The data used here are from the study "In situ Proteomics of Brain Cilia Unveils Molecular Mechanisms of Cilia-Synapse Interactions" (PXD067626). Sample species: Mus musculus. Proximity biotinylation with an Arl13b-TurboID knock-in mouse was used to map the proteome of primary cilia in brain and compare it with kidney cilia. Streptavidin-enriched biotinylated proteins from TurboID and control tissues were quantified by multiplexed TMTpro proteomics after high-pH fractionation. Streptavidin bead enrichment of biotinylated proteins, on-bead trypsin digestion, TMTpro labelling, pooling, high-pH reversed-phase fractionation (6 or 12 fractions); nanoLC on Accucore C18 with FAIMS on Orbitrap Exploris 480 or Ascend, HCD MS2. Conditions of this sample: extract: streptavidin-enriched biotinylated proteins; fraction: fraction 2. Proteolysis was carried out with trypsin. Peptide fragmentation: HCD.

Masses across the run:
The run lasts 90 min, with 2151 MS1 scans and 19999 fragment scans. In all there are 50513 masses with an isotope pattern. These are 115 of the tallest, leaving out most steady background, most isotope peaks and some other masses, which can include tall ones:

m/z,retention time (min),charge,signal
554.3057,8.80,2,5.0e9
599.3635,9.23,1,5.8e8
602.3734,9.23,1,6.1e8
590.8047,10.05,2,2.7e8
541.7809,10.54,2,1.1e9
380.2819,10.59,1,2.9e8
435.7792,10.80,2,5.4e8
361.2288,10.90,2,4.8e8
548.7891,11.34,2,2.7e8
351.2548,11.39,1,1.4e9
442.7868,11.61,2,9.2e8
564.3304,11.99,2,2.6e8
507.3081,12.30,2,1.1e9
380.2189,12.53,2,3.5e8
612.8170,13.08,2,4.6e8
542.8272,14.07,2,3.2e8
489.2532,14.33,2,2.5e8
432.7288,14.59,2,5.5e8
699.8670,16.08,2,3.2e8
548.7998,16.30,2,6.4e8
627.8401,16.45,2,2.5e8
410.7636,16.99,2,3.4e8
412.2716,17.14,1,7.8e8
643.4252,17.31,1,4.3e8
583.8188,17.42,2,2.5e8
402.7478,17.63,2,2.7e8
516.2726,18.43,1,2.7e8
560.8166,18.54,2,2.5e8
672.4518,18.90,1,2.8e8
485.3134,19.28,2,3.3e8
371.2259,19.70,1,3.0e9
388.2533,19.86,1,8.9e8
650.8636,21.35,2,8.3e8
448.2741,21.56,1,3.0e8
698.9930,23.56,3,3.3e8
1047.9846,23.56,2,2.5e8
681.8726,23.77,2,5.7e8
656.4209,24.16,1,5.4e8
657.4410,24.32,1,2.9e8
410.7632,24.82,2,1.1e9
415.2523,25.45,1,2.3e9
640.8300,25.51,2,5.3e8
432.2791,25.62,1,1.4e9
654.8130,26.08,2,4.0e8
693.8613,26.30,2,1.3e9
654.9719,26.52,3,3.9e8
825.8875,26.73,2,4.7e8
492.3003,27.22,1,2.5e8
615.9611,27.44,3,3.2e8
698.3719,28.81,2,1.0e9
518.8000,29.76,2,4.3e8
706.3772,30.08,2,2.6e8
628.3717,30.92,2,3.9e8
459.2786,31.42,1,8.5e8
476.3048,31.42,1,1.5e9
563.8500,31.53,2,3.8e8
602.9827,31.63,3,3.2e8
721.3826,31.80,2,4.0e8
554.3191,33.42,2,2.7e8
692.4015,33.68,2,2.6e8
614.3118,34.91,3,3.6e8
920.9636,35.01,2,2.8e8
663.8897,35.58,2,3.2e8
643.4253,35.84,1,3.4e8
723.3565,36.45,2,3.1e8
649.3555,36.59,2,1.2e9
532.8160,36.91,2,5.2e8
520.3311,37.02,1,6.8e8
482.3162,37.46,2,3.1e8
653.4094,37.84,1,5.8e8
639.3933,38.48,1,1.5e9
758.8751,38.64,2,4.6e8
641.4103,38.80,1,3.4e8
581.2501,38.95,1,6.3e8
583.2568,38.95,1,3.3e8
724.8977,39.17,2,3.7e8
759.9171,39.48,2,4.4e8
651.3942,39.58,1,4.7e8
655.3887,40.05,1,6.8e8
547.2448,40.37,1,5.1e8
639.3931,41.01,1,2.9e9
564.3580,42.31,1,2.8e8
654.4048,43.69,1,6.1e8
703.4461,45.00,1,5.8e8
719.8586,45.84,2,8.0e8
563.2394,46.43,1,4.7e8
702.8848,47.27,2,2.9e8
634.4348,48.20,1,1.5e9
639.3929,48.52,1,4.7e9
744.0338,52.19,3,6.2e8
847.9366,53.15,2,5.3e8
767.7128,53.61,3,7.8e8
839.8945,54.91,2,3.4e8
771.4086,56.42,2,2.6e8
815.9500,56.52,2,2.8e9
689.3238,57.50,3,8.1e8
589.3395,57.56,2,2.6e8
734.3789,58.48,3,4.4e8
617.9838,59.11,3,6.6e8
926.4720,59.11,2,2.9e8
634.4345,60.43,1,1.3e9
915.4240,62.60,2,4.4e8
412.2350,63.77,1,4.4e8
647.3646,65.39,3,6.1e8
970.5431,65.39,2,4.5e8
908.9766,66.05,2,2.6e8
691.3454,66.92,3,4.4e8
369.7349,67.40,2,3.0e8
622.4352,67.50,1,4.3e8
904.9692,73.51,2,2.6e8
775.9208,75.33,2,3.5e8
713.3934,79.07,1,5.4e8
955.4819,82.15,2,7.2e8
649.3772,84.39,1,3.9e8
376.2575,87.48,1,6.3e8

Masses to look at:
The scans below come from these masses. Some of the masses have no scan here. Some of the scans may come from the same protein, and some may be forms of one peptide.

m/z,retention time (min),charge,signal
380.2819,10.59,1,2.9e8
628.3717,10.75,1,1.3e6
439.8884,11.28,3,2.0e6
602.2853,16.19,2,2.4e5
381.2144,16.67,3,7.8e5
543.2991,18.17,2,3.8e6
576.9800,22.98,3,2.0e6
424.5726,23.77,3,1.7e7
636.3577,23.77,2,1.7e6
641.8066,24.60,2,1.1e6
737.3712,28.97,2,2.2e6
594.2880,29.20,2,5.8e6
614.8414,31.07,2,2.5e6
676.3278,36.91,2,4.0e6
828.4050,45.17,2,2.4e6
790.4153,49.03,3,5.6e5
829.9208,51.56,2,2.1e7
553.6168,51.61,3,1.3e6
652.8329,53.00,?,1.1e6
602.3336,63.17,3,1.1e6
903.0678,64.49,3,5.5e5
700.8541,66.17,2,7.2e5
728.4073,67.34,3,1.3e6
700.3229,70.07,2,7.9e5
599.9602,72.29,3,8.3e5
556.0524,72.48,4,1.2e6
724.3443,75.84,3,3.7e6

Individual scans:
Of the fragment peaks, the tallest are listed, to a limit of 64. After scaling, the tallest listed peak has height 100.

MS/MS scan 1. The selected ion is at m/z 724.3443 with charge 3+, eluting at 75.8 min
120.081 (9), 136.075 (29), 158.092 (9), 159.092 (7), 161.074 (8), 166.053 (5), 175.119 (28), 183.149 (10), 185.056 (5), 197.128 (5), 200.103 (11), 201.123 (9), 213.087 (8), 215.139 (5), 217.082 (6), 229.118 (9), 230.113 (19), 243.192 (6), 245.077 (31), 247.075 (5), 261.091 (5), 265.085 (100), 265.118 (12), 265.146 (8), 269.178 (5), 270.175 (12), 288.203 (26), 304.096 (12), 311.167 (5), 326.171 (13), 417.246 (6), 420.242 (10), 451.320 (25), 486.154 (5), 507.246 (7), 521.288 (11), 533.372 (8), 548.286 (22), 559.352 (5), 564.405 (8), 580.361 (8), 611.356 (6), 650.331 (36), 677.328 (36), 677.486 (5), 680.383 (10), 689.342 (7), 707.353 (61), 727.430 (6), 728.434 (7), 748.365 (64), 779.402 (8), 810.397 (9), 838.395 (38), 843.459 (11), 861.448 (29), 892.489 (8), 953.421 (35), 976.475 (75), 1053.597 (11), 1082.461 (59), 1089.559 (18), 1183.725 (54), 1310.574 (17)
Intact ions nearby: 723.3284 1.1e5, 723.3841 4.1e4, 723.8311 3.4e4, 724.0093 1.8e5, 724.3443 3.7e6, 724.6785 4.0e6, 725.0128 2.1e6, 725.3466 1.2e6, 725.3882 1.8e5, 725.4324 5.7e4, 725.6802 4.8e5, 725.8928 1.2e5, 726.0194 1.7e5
Fragment annotation:
976.475	y8
748.365	y6
707.353	b4
1082.461	b7
838.395	b5
677.328	y5
650.331	b3
953.421	b6
245.077	internal DE
861.448	y7
175.119	y1
288.203	y2
548.286	y4
1089.559	y9
1310.574	b9
304.096	internal GMD
521.288	b2
420.242	b1
810.397	a5
201.123	internal ID-CO
158.092	y1-NH3
229.118	internal ID
689.342	b4-H2O
417.246	y3
217.082	internal DE-CO
261.091	internal EM
247.075	internal MD
Putative peptide: [+304.2071]-DTEGMDEIDLAEMELR - confident
Source protein: Plasma membrane calcium-transporting ATPase 4 (Atp2b4, Q6Q477)

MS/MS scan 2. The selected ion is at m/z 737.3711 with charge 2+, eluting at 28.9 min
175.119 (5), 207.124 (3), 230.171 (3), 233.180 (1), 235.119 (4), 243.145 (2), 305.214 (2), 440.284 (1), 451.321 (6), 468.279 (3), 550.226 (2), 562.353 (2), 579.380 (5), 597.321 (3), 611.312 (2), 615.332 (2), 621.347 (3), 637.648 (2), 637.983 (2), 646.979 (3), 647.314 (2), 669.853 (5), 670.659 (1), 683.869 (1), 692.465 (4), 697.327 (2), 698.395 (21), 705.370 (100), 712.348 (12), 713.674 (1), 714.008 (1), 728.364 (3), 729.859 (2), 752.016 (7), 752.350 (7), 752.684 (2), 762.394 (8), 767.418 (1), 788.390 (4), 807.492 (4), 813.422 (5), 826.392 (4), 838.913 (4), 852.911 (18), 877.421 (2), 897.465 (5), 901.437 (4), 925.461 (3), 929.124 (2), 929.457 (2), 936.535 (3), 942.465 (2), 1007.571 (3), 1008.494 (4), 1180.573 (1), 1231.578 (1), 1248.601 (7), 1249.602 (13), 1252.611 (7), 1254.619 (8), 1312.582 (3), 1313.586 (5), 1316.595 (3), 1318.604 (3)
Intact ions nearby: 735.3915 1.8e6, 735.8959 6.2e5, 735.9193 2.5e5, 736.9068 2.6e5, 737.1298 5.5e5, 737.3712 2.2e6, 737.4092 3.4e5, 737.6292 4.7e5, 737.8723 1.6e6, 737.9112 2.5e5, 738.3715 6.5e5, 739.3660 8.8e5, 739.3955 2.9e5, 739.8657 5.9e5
Fragment annotation:
705.370	precursor-CH4SO^2
698.395	y6-CH4SO
712.348	b3
762.394	y6
175.119	y1
897.465	a5
813.422	y7-CH4SO
1008.494	b6-CH4SO
826.392	b4
597.321	b2
468.279	b1
925.461	b5
728.364	precursor-H2O^2
305.214	tag ion
877.421	y7
942.465	y8-CH4SO
440.284	a1
Putative peptide: [+304.2071]-YEN[+0.9840]NVM[+15.9949]NIR - likely
Source protein: Protein phosphatase 3 catalytic subunit alpha (Ppp3ca, P63328) (or a close relative), if the peptide is right

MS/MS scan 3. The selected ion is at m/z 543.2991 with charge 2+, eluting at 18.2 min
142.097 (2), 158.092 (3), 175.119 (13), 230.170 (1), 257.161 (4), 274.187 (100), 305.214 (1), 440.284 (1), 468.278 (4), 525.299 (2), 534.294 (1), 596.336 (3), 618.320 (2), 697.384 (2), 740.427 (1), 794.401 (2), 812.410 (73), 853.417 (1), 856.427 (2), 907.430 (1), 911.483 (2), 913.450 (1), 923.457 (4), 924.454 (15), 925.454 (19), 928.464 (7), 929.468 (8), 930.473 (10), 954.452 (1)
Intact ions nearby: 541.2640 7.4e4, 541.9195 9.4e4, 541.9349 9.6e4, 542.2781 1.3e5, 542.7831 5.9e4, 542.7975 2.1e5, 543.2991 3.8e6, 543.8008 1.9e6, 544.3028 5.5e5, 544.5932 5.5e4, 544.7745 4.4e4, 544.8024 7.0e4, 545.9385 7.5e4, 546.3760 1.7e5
Fragment annotation:
274.187	y2
812.410	b5
175.119	y1
468.278	b1
257.161	y2-NH3
596.336	b3
158.092	y1-NH3
697.384	b4
911.483	b6
525.299	b2
618.320	y6
794.401	b5-H2O
440.284	a1
534.294	precursor-H2O^2
305.214	tag ion
Putative peptide: [+304.2071]-YGATDVR - confident
Source protein: Kinesin-like protein KIF1A (Kif1a, P33173)

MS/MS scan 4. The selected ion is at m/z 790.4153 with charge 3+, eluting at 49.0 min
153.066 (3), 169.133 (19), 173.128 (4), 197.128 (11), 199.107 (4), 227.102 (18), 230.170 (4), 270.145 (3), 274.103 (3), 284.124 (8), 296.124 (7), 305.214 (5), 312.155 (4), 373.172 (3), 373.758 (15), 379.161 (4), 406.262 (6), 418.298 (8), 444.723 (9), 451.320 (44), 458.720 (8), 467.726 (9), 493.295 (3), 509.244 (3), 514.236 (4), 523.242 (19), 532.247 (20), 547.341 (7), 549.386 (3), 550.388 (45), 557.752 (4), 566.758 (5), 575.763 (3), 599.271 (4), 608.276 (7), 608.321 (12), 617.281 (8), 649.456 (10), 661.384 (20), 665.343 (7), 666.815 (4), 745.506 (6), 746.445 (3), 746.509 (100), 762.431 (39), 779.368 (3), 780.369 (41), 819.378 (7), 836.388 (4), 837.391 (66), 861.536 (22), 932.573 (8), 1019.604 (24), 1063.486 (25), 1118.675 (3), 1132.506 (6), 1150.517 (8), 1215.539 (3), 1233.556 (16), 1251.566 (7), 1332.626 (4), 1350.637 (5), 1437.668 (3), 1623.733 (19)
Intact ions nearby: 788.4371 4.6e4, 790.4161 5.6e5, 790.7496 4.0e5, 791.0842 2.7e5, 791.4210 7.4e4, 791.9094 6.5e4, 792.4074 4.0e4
Fragment annotation:
746.509	y4
837.391	b6
550.388	y2
451.320	y1
780.369	b5
1063.486	b8
1019.604	y7
861.536	y5
169.133	internal PV-CO
1623.733	b14
227.102	internal PE
1233.556	b10-H2O
373.758	y4^2
608.321	b3
197.128	internal PV
649.456	y3
932.573	y6
1150.517	b9
284.124	internal GPE
1251.566	b10
819.378	b6-H2O
665.343	b4
1132.506	b9-H2O
406.262	b1
1350.637	b11
305.214	tag ion
199.107	internal PE-CO
312.155	internal DPV
1332.626	b11-H2O
1118.675	y8
493.295	b2
274.103	internal SAD
373.172	internal VSAD
1437.668	b12
Putative peptide: [+304.2071]-TSN[+0.9840]GDGPESTVSADPVVK[+304.2071] - confident
Source protein: WASH complex subunit 4 (Washc4, Q3UMB9)

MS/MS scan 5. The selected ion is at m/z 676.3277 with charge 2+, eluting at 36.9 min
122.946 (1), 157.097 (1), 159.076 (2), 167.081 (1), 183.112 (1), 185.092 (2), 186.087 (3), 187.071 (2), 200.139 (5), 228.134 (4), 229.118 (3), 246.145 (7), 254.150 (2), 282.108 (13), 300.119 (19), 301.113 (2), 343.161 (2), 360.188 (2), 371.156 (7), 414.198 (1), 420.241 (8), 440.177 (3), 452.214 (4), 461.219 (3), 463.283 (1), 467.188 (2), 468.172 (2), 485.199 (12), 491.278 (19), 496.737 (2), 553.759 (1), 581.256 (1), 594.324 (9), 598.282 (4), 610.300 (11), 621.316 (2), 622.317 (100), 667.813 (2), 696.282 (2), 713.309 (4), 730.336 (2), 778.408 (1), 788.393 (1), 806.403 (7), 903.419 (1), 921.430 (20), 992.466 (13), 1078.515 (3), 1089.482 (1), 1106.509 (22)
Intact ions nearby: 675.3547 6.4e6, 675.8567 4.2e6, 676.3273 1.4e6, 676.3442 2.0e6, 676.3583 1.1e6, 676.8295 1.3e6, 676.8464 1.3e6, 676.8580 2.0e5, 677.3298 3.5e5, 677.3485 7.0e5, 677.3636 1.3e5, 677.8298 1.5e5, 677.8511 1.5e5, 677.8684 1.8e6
Fragment annotation:
622.317	b3
1106.509	b8
921.430	b6
300.119	internal PSD
491.278	b2
992.466	b7
282.108	internal PSD-H2O
485.199	internal PSDAN
594.324	a3
420.241	b1
806.403	b5
371.156	internal PSDA
246.145	y2
598.282	internal PSDANL
713.309	y7-NH3
228.134	y2-H2O
1078.515	a8
229.118	y2-NH3
186.087	internal AN
343.161	y3-NH3
185.092	internal PS
159.076	internal DA-CO
667.813	precursor-NH3^2
360.188	y3
301.113	internal DAN
730.336	y7
187.071	internal DA
157.097	internal PS-CO
167.081	internal PS-H2O
788.393	b5-H2O
778.408	a5
1089.482	b8-NH3
463.283	a2
414.198	y4-NH3
903.419	b6-H2O
Putative peptide: [+304.2071]-DAMPSDANLN - confident
Source protein: Protein phosphatase 3 catalytic subunit alpha (Ppp3ca, P63328)

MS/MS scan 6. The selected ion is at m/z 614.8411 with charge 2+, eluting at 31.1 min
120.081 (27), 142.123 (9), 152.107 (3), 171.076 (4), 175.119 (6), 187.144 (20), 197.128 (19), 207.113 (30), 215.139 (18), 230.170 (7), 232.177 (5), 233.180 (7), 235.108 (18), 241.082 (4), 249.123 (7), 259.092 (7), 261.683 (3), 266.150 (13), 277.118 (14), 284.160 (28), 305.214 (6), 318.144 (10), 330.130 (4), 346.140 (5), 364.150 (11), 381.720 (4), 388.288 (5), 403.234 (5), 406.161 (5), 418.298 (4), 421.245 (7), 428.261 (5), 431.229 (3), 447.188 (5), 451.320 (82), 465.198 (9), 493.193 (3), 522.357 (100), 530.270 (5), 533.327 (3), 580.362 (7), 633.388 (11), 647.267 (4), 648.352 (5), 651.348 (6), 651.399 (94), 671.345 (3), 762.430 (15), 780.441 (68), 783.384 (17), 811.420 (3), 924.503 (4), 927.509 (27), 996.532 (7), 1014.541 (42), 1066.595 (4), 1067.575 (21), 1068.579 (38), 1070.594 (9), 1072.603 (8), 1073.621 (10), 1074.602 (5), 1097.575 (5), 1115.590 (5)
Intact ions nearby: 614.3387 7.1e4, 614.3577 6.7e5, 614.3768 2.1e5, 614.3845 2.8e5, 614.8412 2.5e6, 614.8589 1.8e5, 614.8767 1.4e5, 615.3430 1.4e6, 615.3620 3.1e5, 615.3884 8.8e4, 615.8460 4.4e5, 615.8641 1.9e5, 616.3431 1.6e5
Fragment annotation:
522.357	y2
651.399	y3
451.320	y1
780.441	y4
1014.541	y6
207.113	internal SF-CO
284.160	b3-H2O
927.509	y5
120.081	F immonium
187.144	a2
197.128	b2-H2O
235.108	internal SF
215.139	b2
762.430	y4-H2O
277.118	internal FE
633.388	y3-H2O
364.150	internal SFE
465.198	internal TSFE
259.092	internal EE
249.123	internal FE-CO
996.532	y6-H2O
305.214	tag ion
406.161	internal FEE
346.140	internal SFE-H2O
1115.590	y7
1097.575	y7-H2O
241.082	internal EE-H2O
330.130	internal EEA
381.720	y4-H2O^2
493.193	internal SFEE
431.229	b4-H2O
Putative peptide: ITSFEEAK[+304.2071] - confident
Source protein: Protein phosphatase 3 catalytic subunit alpha (Ppp3ca, P63328)

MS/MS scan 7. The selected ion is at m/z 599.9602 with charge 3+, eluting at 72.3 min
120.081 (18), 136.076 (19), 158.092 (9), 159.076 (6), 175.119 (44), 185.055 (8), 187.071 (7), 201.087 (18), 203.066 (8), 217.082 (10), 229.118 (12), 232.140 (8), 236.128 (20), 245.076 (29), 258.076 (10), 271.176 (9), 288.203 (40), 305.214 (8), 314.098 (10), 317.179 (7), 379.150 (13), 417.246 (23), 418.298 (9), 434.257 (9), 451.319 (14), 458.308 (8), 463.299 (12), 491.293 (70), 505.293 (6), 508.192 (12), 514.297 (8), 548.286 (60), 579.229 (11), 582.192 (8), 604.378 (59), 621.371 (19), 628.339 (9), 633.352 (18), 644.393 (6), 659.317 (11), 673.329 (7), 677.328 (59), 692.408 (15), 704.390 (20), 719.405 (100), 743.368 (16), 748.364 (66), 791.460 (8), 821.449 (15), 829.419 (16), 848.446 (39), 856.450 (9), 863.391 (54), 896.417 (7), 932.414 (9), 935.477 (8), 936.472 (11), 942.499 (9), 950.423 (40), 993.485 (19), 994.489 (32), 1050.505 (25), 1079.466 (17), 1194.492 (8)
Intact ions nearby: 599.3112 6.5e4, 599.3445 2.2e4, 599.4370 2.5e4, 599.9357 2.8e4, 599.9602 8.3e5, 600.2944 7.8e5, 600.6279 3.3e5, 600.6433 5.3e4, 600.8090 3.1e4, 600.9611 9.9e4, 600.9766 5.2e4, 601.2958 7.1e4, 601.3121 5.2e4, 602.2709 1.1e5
Fragment annotation:
719.405	b3
491.293	b1
748.364	y6
548.286	y4
604.378	b2
677.328	y5
863.391	y7
175.119	y1
288.203	y2
950.423	y8
848.446	b4
245.076	internal DE
1050.505	b6
417.246	y3
201.087	internal AE
1079.466	y9
229.118	internal LD
463.299	a1
659.317	y5-H2O
217.082	internal ES
158.092	y1-NH3
932.414	y8-H2O
271.176	y2-NH3
203.066	internal SD
185.055	internal SD-H2O
305.214	tag ion
1194.492	y10
935.477	b5
187.071	internal DA
159.076	internal DA-CO
Putative peptide: [+304.2071]-WLDESDAEMELR - confident
Source protein: Very-long-chain (3R)-3-hydroxyacyl-CoA dehydratase 3 (Hacd3, Q8K2C9)

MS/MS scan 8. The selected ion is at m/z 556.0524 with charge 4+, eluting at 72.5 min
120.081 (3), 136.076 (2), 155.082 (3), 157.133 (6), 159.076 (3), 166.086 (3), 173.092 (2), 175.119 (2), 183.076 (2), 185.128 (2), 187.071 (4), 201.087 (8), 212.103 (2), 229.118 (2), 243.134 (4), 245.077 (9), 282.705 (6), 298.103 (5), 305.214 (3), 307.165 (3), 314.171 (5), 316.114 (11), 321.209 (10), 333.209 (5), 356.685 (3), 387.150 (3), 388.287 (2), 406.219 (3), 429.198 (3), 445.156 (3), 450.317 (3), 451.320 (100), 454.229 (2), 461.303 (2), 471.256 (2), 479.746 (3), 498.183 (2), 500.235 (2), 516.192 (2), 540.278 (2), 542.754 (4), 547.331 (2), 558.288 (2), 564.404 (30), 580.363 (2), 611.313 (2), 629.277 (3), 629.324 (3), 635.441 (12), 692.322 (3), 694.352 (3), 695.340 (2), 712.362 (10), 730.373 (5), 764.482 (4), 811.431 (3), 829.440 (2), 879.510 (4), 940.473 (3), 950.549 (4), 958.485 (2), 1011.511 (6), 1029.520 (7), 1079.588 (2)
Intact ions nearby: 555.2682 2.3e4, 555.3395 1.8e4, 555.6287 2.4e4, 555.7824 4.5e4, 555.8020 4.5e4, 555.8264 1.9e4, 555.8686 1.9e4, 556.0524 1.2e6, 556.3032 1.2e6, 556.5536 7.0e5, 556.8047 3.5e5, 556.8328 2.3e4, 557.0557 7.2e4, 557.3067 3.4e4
Fragment annotation:
451.320	y1
564.404	y2
635.441	y3
316.114	internal EAD
712.362	b7-H2O
245.077	internal DE
201.087	internal EA
1029.520	b10
157.133	internal AI-CO
282.705	y2^2
1011.511	b10-H2O
298.103	internal EAD-H2O
730.373	b7
314.171	internal EAI
187.071	internal AD
243.134	internal IE
879.510	y5
950.549	y6
764.482	y4
445.156	internal EADE
940.473	b9-H2O
305.214	tag ion
811.431	b8-H2O
629.324	b6
429.198	internal IEAD
155.082	internal AT-H2O
159.076	internal SA
387.150	internal ADEA
454.229	b4-NH3
173.092	internal AT
829.440	b8
958.485	b9
471.256	b4
229.118	internal VE
540.278	b5-H2O
1079.588	y7
185.128	internal AI
558.288	b5
611.313	b6-H2O
212.103	b2-H2O
183.076	internal EA-H2O
Putative peptide: QTLQSATVEAIEADEAIK[+304.2071] - confident
Source protein: Protein phosphatase 3 catalytic subunit alpha (Ppp3ca, P63328)

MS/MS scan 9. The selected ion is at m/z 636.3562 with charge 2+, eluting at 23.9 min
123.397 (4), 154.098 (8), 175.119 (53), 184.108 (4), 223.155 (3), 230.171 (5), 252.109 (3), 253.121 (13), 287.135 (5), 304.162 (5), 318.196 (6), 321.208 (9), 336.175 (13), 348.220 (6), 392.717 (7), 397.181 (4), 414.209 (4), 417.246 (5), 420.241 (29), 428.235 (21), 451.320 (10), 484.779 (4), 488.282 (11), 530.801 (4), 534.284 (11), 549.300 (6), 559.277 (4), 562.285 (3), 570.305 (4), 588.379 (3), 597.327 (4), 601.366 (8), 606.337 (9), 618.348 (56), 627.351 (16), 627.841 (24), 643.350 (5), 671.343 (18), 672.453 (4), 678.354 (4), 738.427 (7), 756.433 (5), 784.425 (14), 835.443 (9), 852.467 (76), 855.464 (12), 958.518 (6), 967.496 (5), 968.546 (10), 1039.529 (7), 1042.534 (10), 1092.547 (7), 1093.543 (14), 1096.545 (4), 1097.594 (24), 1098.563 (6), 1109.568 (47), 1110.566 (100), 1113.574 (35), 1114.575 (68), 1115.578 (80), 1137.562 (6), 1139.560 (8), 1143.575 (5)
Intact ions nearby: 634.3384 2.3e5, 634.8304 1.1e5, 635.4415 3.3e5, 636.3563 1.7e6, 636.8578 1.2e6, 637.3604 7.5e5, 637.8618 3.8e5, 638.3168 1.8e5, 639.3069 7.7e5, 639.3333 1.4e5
Fragment annotation:
852.467	y7
175.119	y1
420.241	b1
1097.594	b7
627.841	precursor-NH3^2
428.235	b5^2
671.343	b3
627.351	precursor-H2O^2
784.425	b4
855.464	b5
534.284	b2
488.282	y4
968.546	b6
835.443	y7-NH3
601.366	y5
392.717	b4^2
738.427	y6
549.300	b7^2
417.246	y3
287.135	y2-NH3
756.433	a4
304.162	y2
643.350	a3
484.779	b6^2
Putative peptide: [+304.2071]-DNHLAIER - confident
Source protein: Band 4.1-like protein 1 (Epb41l1, Q9Z2H5)

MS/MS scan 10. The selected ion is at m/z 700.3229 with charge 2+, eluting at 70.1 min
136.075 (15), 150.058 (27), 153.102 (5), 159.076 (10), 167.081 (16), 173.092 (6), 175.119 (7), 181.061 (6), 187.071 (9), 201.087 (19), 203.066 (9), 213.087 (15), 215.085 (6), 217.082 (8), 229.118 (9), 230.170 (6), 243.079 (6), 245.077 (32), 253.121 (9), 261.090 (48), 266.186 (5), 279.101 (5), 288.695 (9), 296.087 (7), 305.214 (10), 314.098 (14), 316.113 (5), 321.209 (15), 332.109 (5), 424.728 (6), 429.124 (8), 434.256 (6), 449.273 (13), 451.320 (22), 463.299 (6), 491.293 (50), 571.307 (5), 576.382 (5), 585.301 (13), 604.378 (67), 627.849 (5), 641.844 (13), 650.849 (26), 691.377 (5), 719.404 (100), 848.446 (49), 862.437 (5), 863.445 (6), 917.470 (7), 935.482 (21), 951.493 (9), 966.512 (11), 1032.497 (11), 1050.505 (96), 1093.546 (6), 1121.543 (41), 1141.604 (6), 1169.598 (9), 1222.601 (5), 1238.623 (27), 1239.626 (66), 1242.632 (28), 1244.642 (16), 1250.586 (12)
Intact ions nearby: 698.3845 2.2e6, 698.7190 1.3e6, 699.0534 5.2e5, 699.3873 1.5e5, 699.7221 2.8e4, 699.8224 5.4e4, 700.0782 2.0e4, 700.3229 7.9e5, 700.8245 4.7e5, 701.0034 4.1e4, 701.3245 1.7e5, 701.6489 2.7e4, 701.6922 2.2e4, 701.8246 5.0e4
Relative to scan 7, this peptide measures about 398.23 Da lighter. Recurring here: scan 7's b1, b2, b3, b4, b5 and b6. Shifted by that mass: scan 7's y4 to 150.058 (y1 here), y5 to 279.101 (y2 here).
Fragment annotation:
719.404	b3
1050.505	b6
604.378	b2
491.293	b1
848.446	b4
261.090	y2-H2O
1121.543	b7
245.077	internal DE
150.058	y1
935.482	b5
201.087	internal AE
314.098	internal DES-H2O
1250.586	b8
1032.497	b6-H2O
159.076	internal DA-CO
305.214	tag ion
187.071	internal DA
229.118	internal LD
203.066	internal SD
217.082	internal ES
917.470	b5-H2O
463.299	a1
1093.546	a7
173.092	internal AE-CO
332.109	internal DES
576.382	a2
279.101	y2
316.113	internal DAE
Putative peptide: [+304.2071]-WLDESDAEM - confident
Source protein: Very-long-chain (3R)-3-hydroxyacyl-CoA dehydratase 3 (Hacd3, Q8K2C9)

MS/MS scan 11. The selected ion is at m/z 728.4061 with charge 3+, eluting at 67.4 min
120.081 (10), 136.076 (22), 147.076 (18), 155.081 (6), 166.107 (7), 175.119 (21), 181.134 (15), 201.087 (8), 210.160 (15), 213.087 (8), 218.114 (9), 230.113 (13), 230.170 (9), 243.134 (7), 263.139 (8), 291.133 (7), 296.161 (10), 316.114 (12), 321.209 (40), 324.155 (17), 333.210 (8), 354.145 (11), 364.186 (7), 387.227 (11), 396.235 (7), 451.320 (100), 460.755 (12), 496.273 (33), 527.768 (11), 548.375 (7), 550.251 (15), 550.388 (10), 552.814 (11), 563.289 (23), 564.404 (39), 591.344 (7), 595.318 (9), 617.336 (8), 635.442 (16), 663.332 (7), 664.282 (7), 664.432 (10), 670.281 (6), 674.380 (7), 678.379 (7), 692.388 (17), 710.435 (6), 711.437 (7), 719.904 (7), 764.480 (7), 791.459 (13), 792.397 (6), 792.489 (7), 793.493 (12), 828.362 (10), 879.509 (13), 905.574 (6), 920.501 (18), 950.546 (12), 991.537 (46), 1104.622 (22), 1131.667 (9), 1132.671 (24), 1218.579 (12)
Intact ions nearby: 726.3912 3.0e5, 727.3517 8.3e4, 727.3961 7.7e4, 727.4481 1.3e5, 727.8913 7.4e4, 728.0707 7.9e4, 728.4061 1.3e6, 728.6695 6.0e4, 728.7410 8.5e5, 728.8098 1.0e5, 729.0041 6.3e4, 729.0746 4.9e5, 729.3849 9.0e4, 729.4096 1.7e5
Relative to scan 8, the neutral mass is about 37.98 Da lighter. Shared peaks include that scan's y1, y2, y3, y4, y5 and y6. Shifted by that mass: that scan's b6 to 591.344 (b3 here), b7 to 692.388 (b4 here), b8 to 791.459 (b5 here), b9 to 920.501 (b6 here), b10 to 991.537 (b7 here).
Fragment annotation:
451.320	y1
991.537	b7
564.404	y2
1104.622	b8
920.501	b6
692.388	b4
635.442	y3
791.459	b5
879.509	y5
316.114	internal EAD
950.546	y6
674.380	b4-H2O
591.344	b3
764.480	y4
Putative peptide: [+304.2071]-QSATVEAIEADEAIK[+304.2071] - confident
Source protein: Protein phosphatase 3 catalytic subunit alpha (Ppp3ca, P63328)

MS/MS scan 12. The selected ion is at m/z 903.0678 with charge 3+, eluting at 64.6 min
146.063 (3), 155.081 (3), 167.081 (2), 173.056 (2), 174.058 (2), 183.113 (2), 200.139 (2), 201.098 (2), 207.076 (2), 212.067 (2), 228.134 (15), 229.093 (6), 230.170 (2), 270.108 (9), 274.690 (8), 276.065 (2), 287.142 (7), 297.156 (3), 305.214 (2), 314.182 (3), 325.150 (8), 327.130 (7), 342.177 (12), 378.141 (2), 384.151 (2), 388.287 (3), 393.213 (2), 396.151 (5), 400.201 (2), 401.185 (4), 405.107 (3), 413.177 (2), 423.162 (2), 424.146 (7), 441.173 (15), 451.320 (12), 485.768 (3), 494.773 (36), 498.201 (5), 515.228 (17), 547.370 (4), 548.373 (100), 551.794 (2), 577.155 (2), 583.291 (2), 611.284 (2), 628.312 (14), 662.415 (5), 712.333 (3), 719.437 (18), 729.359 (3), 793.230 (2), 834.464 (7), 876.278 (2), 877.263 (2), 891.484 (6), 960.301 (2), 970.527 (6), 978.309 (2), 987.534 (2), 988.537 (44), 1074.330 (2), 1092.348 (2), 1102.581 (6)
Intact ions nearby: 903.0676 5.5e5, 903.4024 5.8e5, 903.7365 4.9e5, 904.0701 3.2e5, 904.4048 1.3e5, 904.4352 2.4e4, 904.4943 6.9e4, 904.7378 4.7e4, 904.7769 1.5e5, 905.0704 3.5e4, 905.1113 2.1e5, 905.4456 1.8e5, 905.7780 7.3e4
Fragment annotation:
548.373	y2
988.537	y7
494.773	y7^2
719.437	y4
515.228	b4
441.173	internal PGDGN
228.134	internal LN
628.312	b5
342.177	internal LNN
451.320	y1
270.108	internal PGD
274.690	y2^2
287.142	b2
327.130	internal PGDG
834.464	y5
891.484	y6
229.093	internal NN
1102.581	y8
970.527	y7-H2O
662.415	y3
498.201	b4-NH3
401.185	b3
712.333	b6-NH3
405.107	internal DC[+57.0215]E
485.768	y7-H2O^2
155.081	internal PG
729.359	b6
146.063	a1
305.214	tag ion
174.058	b1
551.794	y8^2
384.151	internal NPGD
173.056	internal DG
611.284	b5-NH3
200.139	internal LN-CO
276.065	internal DC[+57.0215]
201.098	internal NN-CO
Putative peptide: [+42.0106]-MLNNLTDC[+57.0215]EDGDGGANPGDGNPK[+304.2071] - confident
Source protein: Isoform 2 of Solute carrier family 12 member 5 (Slc12a5, Q91V14-2) (or a close relative)

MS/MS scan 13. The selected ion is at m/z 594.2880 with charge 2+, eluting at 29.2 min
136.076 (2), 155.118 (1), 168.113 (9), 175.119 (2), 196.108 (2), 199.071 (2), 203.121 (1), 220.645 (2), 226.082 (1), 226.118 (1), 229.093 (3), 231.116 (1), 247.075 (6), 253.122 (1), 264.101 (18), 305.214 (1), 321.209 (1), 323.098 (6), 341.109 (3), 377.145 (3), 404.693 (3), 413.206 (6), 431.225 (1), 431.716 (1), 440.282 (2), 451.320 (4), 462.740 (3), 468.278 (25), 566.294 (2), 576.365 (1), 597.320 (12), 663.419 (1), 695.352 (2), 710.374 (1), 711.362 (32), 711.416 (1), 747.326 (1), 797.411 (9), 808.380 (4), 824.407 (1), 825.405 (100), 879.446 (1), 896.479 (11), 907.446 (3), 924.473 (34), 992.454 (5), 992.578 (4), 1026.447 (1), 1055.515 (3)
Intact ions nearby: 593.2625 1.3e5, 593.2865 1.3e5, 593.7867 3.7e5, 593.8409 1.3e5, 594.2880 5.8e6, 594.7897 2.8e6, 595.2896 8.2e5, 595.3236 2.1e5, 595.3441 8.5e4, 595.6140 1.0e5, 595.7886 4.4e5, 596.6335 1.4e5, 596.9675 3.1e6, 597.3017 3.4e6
Fragment annotation:
825.405	b4
924.473	b5
711.362	b3
468.278	b1
264.101	y2
597.320	b2
896.479	a5
797.411	a4
247.075	y2-NH3
808.380	b4-NH3
1055.515	b6
907.446	b5-NH3
229.093	internal NN
440.282	a1
136.076	Y immonium
231.116	internal VM
203.121	internal VM-CO
305.214	tag ion
Putative peptide: [+304.2071]-YENNVMN - confident
Source protein: Protein phosphatase 3 catalytic subunit alpha (Ppp3ca, P63328) (or a close relative)

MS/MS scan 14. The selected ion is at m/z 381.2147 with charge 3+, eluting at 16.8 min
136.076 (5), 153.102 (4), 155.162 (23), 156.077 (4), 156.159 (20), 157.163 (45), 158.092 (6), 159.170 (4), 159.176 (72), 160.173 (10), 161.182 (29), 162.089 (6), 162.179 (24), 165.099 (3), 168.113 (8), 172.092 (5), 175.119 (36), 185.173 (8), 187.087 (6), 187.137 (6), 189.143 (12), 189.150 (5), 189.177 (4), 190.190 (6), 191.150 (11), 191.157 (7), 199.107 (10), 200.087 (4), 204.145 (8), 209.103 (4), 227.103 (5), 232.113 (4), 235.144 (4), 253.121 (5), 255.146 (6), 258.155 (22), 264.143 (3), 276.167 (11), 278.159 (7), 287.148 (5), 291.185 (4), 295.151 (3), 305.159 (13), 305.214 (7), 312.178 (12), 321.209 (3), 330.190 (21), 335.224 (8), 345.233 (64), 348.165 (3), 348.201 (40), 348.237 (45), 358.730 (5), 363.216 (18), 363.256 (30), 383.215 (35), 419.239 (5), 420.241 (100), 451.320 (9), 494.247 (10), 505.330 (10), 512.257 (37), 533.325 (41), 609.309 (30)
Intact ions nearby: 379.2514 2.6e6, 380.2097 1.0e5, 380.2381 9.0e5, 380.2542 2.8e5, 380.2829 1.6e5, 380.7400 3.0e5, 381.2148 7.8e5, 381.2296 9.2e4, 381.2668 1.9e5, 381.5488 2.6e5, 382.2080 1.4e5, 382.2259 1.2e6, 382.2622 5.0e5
Fragment annotation:
420.241	b1
533.325	b2
512.257	y4
175.119	y1
383.215	y3
609.309	y5
305.159	y5^2
312.178	y2
494.247	y4-H2O
505.330	a2
305.214	tag ion
158.092	y1-NH3
295.151	y2-NH3
Putative peptide: [+304.2071]-DLPEAHR - confident
Source protein: Alanine--tRNA ligase, mitochondrial (Aars2, Q14CH7)

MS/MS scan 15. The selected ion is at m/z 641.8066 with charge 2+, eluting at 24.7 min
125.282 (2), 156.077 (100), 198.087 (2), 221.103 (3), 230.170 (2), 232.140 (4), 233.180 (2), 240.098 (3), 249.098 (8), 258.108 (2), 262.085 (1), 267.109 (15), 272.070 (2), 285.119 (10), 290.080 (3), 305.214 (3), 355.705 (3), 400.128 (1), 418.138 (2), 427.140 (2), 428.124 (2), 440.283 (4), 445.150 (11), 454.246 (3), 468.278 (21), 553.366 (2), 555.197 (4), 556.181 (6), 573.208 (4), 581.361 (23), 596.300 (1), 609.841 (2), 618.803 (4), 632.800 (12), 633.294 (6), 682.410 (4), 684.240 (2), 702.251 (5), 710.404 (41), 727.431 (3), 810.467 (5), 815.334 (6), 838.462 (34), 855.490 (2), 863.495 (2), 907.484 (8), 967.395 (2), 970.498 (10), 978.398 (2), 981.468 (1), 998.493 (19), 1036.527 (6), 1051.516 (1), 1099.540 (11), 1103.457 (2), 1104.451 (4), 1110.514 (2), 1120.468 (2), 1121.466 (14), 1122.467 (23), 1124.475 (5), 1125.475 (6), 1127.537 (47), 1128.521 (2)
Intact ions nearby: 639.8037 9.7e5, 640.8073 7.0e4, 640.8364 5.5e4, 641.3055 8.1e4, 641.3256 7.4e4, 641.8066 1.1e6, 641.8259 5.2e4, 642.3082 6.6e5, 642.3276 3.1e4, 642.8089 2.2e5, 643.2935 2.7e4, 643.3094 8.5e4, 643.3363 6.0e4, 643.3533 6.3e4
Fragment annotation:
156.077	y1
1127.537	b6
710.404	b3
838.462	b4
581.361	b2
468.278	b1
998.493	b5
267.109	y2-H2O
632.800	precursor-H2O^2
1099.540	a6
445.150	y3
970.498	a5
285.119	y2
556.181	y4-NH3
815.334	y6
633.294	precursor-NH3^2
810.467	a4
702.251	y5
440.283	a1
573.208	y4
555.197	y4-H2O
682.410	a3
305.214	tag ion
290.080	internal C[+57.0215]E
240.098	internal EQ-H2O
418.138	internal EQC[+57.0215]
1110.514	b6-NH3
684.240	y5-H2O
553.366	a2
258.108	internal EQ
272.070	internal C[+57.0215]E-H2O
427.140	y3-H2O
262.085	internal C[+57.0215]E-CO
400.128	internal EQC[+57.0215]-H2O
981.468	b5-NH3
Putative peptide: [+304.2071]-YLEQC[+57.0215]EH - confident
Source protein: Sorting nexin-13 (Snx13, Q6PHS6)

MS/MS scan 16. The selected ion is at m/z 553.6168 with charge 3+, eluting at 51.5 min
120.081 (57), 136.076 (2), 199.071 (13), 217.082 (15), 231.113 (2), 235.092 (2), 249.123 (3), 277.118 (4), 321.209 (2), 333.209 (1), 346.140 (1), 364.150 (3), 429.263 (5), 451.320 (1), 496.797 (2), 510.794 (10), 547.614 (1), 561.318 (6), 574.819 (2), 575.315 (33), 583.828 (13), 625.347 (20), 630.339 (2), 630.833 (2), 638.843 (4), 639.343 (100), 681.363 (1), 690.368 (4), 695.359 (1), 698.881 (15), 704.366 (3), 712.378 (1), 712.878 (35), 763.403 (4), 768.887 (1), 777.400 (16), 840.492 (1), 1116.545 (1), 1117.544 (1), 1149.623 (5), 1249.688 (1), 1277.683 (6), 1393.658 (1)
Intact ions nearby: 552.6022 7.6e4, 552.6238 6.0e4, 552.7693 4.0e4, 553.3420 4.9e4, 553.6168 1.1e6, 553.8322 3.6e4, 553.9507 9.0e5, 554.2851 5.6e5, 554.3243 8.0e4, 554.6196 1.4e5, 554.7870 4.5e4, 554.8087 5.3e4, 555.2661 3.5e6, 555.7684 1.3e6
Fragment annotation:
639.343	b8^2
120.081	F immonium
712.878	b9^2
575.315	b7^2
777.400	b10^2
217.082	y2-H2O
510.794	b6^2
1277.683	b8
429.263	b5^2
1149.623	b7
277.118	internal FE
704.366	b9-NH3^2
249.123	internal FE-CO
364.150	y3-H2O
136.076	Y immonium
630.833	b8-NH3^2
235.092	y2
630.339	b8-H2O^2
768.887	b10-NH3^2
840.492	b5-NH3
547.614	precursor-H2O^3
1249.688	a8
Putative peptide: [+304.2071]-IRPGEYEQFES - confident
Source protein: Band 4.1-like protein 1 (Epb41l1, Q9Z2H5)

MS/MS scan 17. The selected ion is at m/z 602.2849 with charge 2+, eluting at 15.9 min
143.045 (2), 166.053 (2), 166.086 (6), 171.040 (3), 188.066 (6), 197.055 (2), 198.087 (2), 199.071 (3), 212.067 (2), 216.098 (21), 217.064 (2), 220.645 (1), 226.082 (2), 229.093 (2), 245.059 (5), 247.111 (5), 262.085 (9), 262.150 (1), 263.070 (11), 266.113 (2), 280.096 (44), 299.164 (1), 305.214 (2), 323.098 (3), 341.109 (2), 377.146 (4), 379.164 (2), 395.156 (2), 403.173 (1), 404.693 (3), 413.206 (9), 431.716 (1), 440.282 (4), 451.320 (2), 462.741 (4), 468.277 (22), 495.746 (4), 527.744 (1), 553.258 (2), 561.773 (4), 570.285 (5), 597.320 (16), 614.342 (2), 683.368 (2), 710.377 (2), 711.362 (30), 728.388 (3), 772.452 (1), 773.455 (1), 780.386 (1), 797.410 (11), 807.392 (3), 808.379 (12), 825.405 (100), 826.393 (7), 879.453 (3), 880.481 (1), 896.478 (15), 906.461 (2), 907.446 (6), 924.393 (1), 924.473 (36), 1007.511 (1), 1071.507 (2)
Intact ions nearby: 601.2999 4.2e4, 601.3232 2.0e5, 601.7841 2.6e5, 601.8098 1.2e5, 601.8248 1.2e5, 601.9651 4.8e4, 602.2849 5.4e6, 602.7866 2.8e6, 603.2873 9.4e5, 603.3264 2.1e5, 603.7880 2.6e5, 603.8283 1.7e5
Compared with scan 13, this peptide measures about 15.99 Da heavier. Shared peaks include scan 13's b1, b2, b3, b4 and b5. Shifted by that mass: that scan's b6 to 1071.507, y2 to 280.096.
Fragment annotation:
825.405	b4
280.096	y2
924.473	b5
711.362	b3
468.277	b1
216.098	y2-CH4SO
597.320	b2
896.478	a5
808.379	b4-NH3
263.070	y2-NH3
797.410	a4
262.085	y2-H2O
907.446	b5-NH3
570.285	precursor-CH4SO^2
247.111	internal VM[+15.9949]
440.282	a1
807.392	b4-H2O
1071.507	b6
379.164	y3
906.461	b5-H2O
305.214	tag ion
229.093	internal NN
683.368	a3
1007.511	b6-CH4SO
Putative peptide: [+304.2071]-YENNVM[+15.9949]N - confident
Source protein: Protein phosphatase 3 catalytic subunit alpha (Ppp3ca, P63328) (or a close relative)

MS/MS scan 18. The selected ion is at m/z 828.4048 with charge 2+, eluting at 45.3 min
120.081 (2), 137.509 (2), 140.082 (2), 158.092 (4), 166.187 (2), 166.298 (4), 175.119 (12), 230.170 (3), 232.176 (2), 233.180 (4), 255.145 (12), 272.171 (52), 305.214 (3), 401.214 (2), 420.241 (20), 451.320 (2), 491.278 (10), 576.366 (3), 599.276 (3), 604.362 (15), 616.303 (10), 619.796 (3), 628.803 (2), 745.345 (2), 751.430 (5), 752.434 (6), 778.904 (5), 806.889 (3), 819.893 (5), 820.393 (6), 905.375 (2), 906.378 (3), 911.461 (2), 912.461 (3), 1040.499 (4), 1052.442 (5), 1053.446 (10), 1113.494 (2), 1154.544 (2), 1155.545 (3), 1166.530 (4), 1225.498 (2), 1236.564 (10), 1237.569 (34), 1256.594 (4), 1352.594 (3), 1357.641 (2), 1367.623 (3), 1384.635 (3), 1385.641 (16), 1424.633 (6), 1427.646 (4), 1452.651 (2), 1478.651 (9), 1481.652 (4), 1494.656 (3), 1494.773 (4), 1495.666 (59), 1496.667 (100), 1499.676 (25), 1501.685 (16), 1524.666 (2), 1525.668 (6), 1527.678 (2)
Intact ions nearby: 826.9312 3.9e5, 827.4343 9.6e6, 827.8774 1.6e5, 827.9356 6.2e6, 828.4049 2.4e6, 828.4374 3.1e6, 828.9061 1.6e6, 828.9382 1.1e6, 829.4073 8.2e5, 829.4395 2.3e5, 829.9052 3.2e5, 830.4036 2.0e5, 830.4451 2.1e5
Fragment annotation:
272.171	y2
420.241	b1
604.362	b3
255.145	y2-NH3
175.119	y1
491.278	b2
616.303	y5
1236.564	y10
820.393	precursor-NH3^2 M+1
751.430	b4
1052.442	y8
819.893	precursor-NH3^2
158.092	y1-NH3
1040.499	b6
576.366	a3
1384.635	b9
305.214	tag ion
599.276	y5-NH3
120.081	F immonium
905.375	y7
401.214	y3
745.345	y6
911.461	b5
1154.544	b7
Putative peptide: [+304.2071]-DAIFC[+57.0215]ENTEPR - confident
Source protein: Sorting nexin-14 (Snx14, Q8BHY8)

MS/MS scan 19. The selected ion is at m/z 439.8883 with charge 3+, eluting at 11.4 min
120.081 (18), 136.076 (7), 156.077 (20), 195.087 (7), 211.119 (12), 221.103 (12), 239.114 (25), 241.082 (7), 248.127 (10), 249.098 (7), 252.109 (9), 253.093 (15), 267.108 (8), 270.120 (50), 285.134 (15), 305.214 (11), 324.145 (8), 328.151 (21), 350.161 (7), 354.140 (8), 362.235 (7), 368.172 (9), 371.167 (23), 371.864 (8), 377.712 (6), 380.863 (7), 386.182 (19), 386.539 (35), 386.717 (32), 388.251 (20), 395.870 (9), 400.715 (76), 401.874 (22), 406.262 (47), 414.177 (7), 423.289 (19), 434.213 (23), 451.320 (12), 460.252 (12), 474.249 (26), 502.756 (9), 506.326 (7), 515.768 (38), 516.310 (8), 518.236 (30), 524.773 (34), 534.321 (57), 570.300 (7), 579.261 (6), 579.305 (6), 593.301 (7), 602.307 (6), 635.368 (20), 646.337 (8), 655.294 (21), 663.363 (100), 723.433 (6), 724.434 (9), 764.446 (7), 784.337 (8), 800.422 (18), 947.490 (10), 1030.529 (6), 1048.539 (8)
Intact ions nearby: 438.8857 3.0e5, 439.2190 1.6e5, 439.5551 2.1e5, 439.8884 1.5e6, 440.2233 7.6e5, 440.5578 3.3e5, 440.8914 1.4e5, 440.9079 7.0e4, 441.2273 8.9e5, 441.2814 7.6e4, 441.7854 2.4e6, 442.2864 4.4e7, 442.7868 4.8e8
Fragment annotation:
663.363	b3
400.715	b4^2
534.321	b2
270.120	y2
406.262	b1
515.768	b6-H2O^2
524.773	b6^2
518.236	y4
474.249	b5^2
239.114	internal TH
434.213	precursor-NH3^3
371.167	y3
655.294	y5
328.151	y5^2
635.368	a3
386.182	internal HFT
800.422	b4
120.081	F immonium
285.134	internal HF
253.093	y2-NH3
221.103	internal TH-H2O
211.119	internal TH-CO
305.214	tag ion
947.490	b5
368.172	internal HFT-H2O
252.109	y2-H2O
267.108	internal EH
1048.539	b6
784.337	y6
646.337	b3-NH3
516.310	b2-H2O
354.140	y3-NH3
249.098	internal EH-H2O
506.326	a2
593.301	b7^2
414.177	internal EHF
1030.529	b6-H2O
Putative peptide: [+304.2071]-TQEHFTHN - confident
Source protein: Protein phosphatase 3 catalytic subunit alpha (Ppp3ca, P63328)

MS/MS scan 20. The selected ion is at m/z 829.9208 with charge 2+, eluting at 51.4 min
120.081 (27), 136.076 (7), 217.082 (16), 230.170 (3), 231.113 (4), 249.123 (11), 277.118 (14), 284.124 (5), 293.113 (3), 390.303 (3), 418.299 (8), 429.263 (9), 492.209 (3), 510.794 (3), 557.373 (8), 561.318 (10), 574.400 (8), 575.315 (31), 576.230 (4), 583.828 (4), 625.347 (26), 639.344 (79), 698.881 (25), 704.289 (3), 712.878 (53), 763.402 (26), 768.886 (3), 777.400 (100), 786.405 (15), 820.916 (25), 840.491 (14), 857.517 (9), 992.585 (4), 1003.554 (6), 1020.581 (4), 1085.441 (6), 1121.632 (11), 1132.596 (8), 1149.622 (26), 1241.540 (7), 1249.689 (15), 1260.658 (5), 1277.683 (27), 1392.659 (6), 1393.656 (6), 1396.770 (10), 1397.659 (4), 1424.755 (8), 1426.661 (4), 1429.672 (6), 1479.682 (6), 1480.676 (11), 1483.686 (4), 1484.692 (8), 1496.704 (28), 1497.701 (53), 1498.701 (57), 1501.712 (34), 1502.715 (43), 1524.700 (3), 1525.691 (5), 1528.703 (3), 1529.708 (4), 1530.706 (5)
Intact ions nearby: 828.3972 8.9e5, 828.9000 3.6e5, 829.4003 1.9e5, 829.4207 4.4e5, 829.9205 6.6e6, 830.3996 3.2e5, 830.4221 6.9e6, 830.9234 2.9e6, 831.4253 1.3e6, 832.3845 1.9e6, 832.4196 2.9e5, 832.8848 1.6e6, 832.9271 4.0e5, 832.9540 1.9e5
Same neutral mass as scan 16, at another charge and at about the same time. The peaks in common include that scan's b5^2, b6^2, b7, b7^2, b8, b8^2, b9^2 and b10^2.
Fragment annotation:
777.400	b10^2
639.344	b8^2
712.878	b9^2
575.315	b7^2
1277.683	b8
120.081	F immonium
1149.622	b7
820.916	precursor-H2O^2
217.082	y2-H2O
1249.689	a8
277.118	internal FE
840.491	b5-NH3
1121.632	a7
249.123	internal FE-CO
429.263	b5^2
857.517	b5
574.400	b2
1132.596	b7-NH3
1424.755	b9
557.373	b2-NH3
418.299	b1
136.076	Y immonium
1241.540	y10
1085.441	y9
1003.554	b6-NH3
1260.658	b8-NH3
284.124	internal PGE
1020.581	b6
576.230	internal PGEYE
992.585	a6
704.289	internal PGEYEQ
768.886	b10-NH3^2
293.113	internal EY
492.209	y4-H2O
510.794	b6^2
390.303	a1
Putative peptide: [+304.2071]-IRPGEYEQFES - confident
Source protein: Band 4.1-like protein 1 (Epb41l1, Q9Z2H5)

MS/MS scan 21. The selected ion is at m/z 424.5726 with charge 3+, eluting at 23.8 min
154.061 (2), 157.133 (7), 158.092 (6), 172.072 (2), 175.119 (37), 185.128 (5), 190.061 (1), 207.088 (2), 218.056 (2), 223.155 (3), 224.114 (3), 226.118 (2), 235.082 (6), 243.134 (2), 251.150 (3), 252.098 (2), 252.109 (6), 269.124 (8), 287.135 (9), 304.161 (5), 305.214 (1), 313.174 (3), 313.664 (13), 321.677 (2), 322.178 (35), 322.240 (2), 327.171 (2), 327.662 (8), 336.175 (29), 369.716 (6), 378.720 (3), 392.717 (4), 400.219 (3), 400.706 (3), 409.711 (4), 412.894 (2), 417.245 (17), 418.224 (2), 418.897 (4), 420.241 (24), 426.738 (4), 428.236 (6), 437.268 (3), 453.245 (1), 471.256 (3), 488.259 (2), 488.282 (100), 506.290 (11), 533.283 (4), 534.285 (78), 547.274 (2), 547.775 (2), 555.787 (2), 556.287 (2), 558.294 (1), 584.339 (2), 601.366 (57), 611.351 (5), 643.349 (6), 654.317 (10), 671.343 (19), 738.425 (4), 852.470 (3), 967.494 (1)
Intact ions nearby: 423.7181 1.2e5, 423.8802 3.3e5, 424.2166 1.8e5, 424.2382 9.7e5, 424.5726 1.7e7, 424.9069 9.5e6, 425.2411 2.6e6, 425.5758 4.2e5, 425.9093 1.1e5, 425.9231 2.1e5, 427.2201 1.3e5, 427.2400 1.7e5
Same neutral mass as scan 9, in a different charge state and at about the same time. Shared peaks include scan 9's b5^2, y1, y2, y3, y4, y5, y6 and y7.
Fragment annotation:
488.282	y4
534.285	b2
601.366	y5
175.119	y1
336.175	b3^2
420.241	b1
671.343	b3
417.245	y3
506.290	a2
654.317	b3-NH3
287.135	y2-NH3
327.662	b3-NH3^2
157.133	internal LA-CO
369.716	y6^2
252.109	internal NH
643.349	a3
158.092	y1-NH3
428.236	b5^2
304.161	y2
185.128	internal LA
392.717	b4^2
738.425	y6
418.897	precursor-NH3^3
426.738	y7^2
471.256	y4-NH3
224.114	internal NH-CO
852.470	y7
400.219	y3-NH3
251.150	internal HL
223.155	internal HL-CO
243.134	internal IE
327.171	b3-H2O^2
584.339	y5-NH3
418.224	y7-NH3^2
305.214	tag ion
Putative peptide: [+304.2071]-DNHLAIER - confident
Source protein: Band 4.1-like protein 1 (Epb41l1, Q9Z2H5)

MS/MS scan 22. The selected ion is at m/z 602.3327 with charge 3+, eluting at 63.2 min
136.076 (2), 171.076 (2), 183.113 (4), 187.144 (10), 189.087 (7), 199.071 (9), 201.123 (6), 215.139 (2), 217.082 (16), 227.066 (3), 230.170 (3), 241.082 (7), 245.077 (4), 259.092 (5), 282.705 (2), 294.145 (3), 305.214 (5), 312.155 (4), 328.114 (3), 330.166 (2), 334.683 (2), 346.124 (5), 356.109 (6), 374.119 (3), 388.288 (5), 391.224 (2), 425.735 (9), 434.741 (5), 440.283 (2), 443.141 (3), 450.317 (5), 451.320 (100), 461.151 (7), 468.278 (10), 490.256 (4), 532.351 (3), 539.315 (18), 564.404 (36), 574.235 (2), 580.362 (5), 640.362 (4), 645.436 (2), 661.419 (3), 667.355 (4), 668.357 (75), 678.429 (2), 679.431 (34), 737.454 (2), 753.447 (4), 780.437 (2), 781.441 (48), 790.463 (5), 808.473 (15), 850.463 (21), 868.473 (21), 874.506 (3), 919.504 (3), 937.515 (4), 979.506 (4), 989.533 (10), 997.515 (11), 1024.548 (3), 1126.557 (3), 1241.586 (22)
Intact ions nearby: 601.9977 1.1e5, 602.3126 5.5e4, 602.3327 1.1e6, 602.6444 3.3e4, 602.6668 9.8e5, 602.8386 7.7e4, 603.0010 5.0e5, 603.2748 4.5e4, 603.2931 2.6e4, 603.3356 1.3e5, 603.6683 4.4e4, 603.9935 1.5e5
Fragment annotation:
451.320	y1
668.357	b3
781.441	b4
564.404	y2
679.431	y3
1241.586	b8
868.473	b5
850.463	b5-H2O
539.315	b2
217.082	internal SE
808.473	y4
997.515	b6
468.278	b1
199.071	internal SE-H2O
241.082	internal EE-H2O
189.087	internal SE-CO
461.151	internal SEED
356.109	internal EED-H2O
201.123	internal LS
346.124	internal SEE
790.463	y4-H2O
259.092	internal EE
305.214	tag ion
753.447	a4
183.113	internal LS-H2O
979.506	b6-H2O
937.515	y5
245.077	internal ED
312.155	internal ELS-H2O
640.362	a3
374.119	internal EED
1024.548	y6
1126.557	b7
661.419	y3-H2O
328.114	internal SEE-H2O
227.066	internal ED-H2O
919.504	y5-H2O
282.705	y2^2
440.283	a1
136.076	Y immonium
330.166	internal ELS
Putative peptide: [+304.2071]-YAELSEEDLK[+304.2071] - confident
Source protein: NAD kinase 2, mitochondrial (Nadk2, Q8C5H8)

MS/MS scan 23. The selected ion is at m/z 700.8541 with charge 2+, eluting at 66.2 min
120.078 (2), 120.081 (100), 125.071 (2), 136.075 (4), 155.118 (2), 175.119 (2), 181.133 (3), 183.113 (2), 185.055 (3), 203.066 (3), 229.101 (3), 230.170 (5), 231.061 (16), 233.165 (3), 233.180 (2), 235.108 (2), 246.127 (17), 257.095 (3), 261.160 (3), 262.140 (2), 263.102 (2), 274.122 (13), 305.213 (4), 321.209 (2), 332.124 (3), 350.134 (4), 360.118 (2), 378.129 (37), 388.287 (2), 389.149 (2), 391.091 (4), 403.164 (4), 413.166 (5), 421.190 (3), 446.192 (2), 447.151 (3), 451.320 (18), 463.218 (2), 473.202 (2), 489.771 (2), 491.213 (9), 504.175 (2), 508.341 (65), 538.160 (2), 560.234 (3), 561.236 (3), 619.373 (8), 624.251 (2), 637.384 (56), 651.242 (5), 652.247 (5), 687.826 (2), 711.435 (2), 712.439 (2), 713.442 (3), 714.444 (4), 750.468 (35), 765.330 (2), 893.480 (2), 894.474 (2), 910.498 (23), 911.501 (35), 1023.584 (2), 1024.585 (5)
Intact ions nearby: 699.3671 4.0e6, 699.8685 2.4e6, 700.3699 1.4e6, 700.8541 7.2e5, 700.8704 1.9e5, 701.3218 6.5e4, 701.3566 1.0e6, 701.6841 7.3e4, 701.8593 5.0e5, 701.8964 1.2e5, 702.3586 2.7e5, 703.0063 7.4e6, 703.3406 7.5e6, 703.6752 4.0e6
Fragment annotation:
120.081	F immonium
508.341	y2
637.384	y3
378.129	b3
750.468	y4
910.498	y5
451.320	y1
246.127	internal LC[+57.0215]-CO
231.061	b2
274.122	internal LC[+57.0215]
491.213	b4
619.373	y3-H2O
651.242	b5
350.134	a3
403.164	internal C[+57.0215]LE
305.213	tag ion
261.160	internal FL
233.165	internal FL-CO
421.190	internal FLC[+57.0215]
203.066	a2
235.108	internal DF-CO
263.102	internal DF
893.480	y5-NH3
473.202	b4-H2O
463.218	a4
360.118	b3-H2O
1023.584	y6
Putative peptide: DDFLC[+57.0215]LEGK[+304.2071] - confident
Source protein: Plasma membrane calcium-transporting ATPase 4 (Atp2b4, Q6Q477)

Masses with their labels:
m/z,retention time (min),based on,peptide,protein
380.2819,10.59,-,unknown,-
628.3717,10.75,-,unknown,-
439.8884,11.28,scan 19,[+304.2071]-TQEHFTHN,Ppp3ca
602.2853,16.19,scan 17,[+304.2071]-YENNVM[+15.9949]N,Ppp3ca (or a close relative)
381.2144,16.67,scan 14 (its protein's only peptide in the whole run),[+304.2071]-DLPEAHR,Aars2 (rests on one peptide)
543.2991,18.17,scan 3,[+304.2071]-YGATDVR,Kif1a
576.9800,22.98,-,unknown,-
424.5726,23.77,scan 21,[+304.2071]-DNHLAIER,Epb41l1
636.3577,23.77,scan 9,[+304.2071]-DNHLAIER,Epb41l1
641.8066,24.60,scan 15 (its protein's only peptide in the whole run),[+304.2071]-YLEQC[+57.0215]EH,Snx13 (rests on one peptide)
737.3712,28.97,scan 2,[+304.2071]-YEN[+0.9840]NVM[+15.9949]NIR (uncertain),"Ppp3ca (or a close relative), if the peptide is right"
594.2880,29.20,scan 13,[+304.2071]-YENNVMN,Ppp3ca (or a close relative)
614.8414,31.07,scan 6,ITSFEEAK[+304.2071],Ppp3ca
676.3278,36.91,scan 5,[+304.2071]-DAMPSDANLN,Ppp3ca
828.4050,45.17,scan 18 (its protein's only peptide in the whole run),[+304.2071]-DAIFC[+57.0215]ENTEPR,Snx14 (rests on one peptide)
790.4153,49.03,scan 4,[+304.2071]-TSN[+0.9840]GDGPESTVSADPVVK[+304.2071],Washc4
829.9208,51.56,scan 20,[+304.2071]-IRPGEYEQFES,Epb41l1
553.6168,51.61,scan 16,[+304.2071]-IRPGEYEQFES,Epb41l1
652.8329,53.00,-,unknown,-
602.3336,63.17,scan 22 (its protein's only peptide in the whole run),[+304.2071]-YAELSEEDLK[+304.2071],Nadk2 (rests on one peptide)
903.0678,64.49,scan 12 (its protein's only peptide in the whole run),[+42.0106]-MLNNLTDC[+57.0215]EDGDGGANPGDGNPK[+304.2071],Slc12a5 (or a close relative) (rests on one peptide)
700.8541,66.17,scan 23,DDFLC[+57.0215]LEGK[+304.2071],Atp2b4
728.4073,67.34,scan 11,[+304.2071]-QSATVEAIEADEAIK[+304.2071],Ppp3ca
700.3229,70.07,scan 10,[+304.2071]-WLDESDAEM,Hacd3
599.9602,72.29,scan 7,[+304.2071]-WLDESDAEMELR,Hacd3
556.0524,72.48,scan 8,QTLQSATVEAIEADEAIK[+304.2071],Ppp3ca
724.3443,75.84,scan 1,[+304.2071]-DTEGMDEIDLAEMELR,Atp2b4

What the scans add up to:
- Scans 1 and 23: 2 peptides of Plasma membrane calcium-transporting ATPase 4 (Atp2b4, Q6Q477). These scans cover residues 718-726 and 1073-1088 of its 1205 residues.
- Scans 5, 6, 8, 11, 13, 17 and 19: 6 peptides of Protein phosphatase 3 catalytic subunit alpha (Ppp3ca, P63328). These scans cover residues 244-251, 324-330, 442-459, 467-474 and 488-497 of its 521 residues. 1 of the peptides could also come from a close relative. Scan 2 may belong here too.
- Scans 7 and 10: 2 peptides of Very-long-chain (3R)-3-hydroxyacyl-CoA dehydratase 3 (Hacd3, Q8K2C9). These scans cover residues 110-121 of its 362 residues.
- Scans 9, 16, 20 and 21: 2 peptides of Band 4.1-like protein 1 (Epb41l1, Q9Z2H5). These scans cover residues 338-348 and 596-603 of its 879 residues.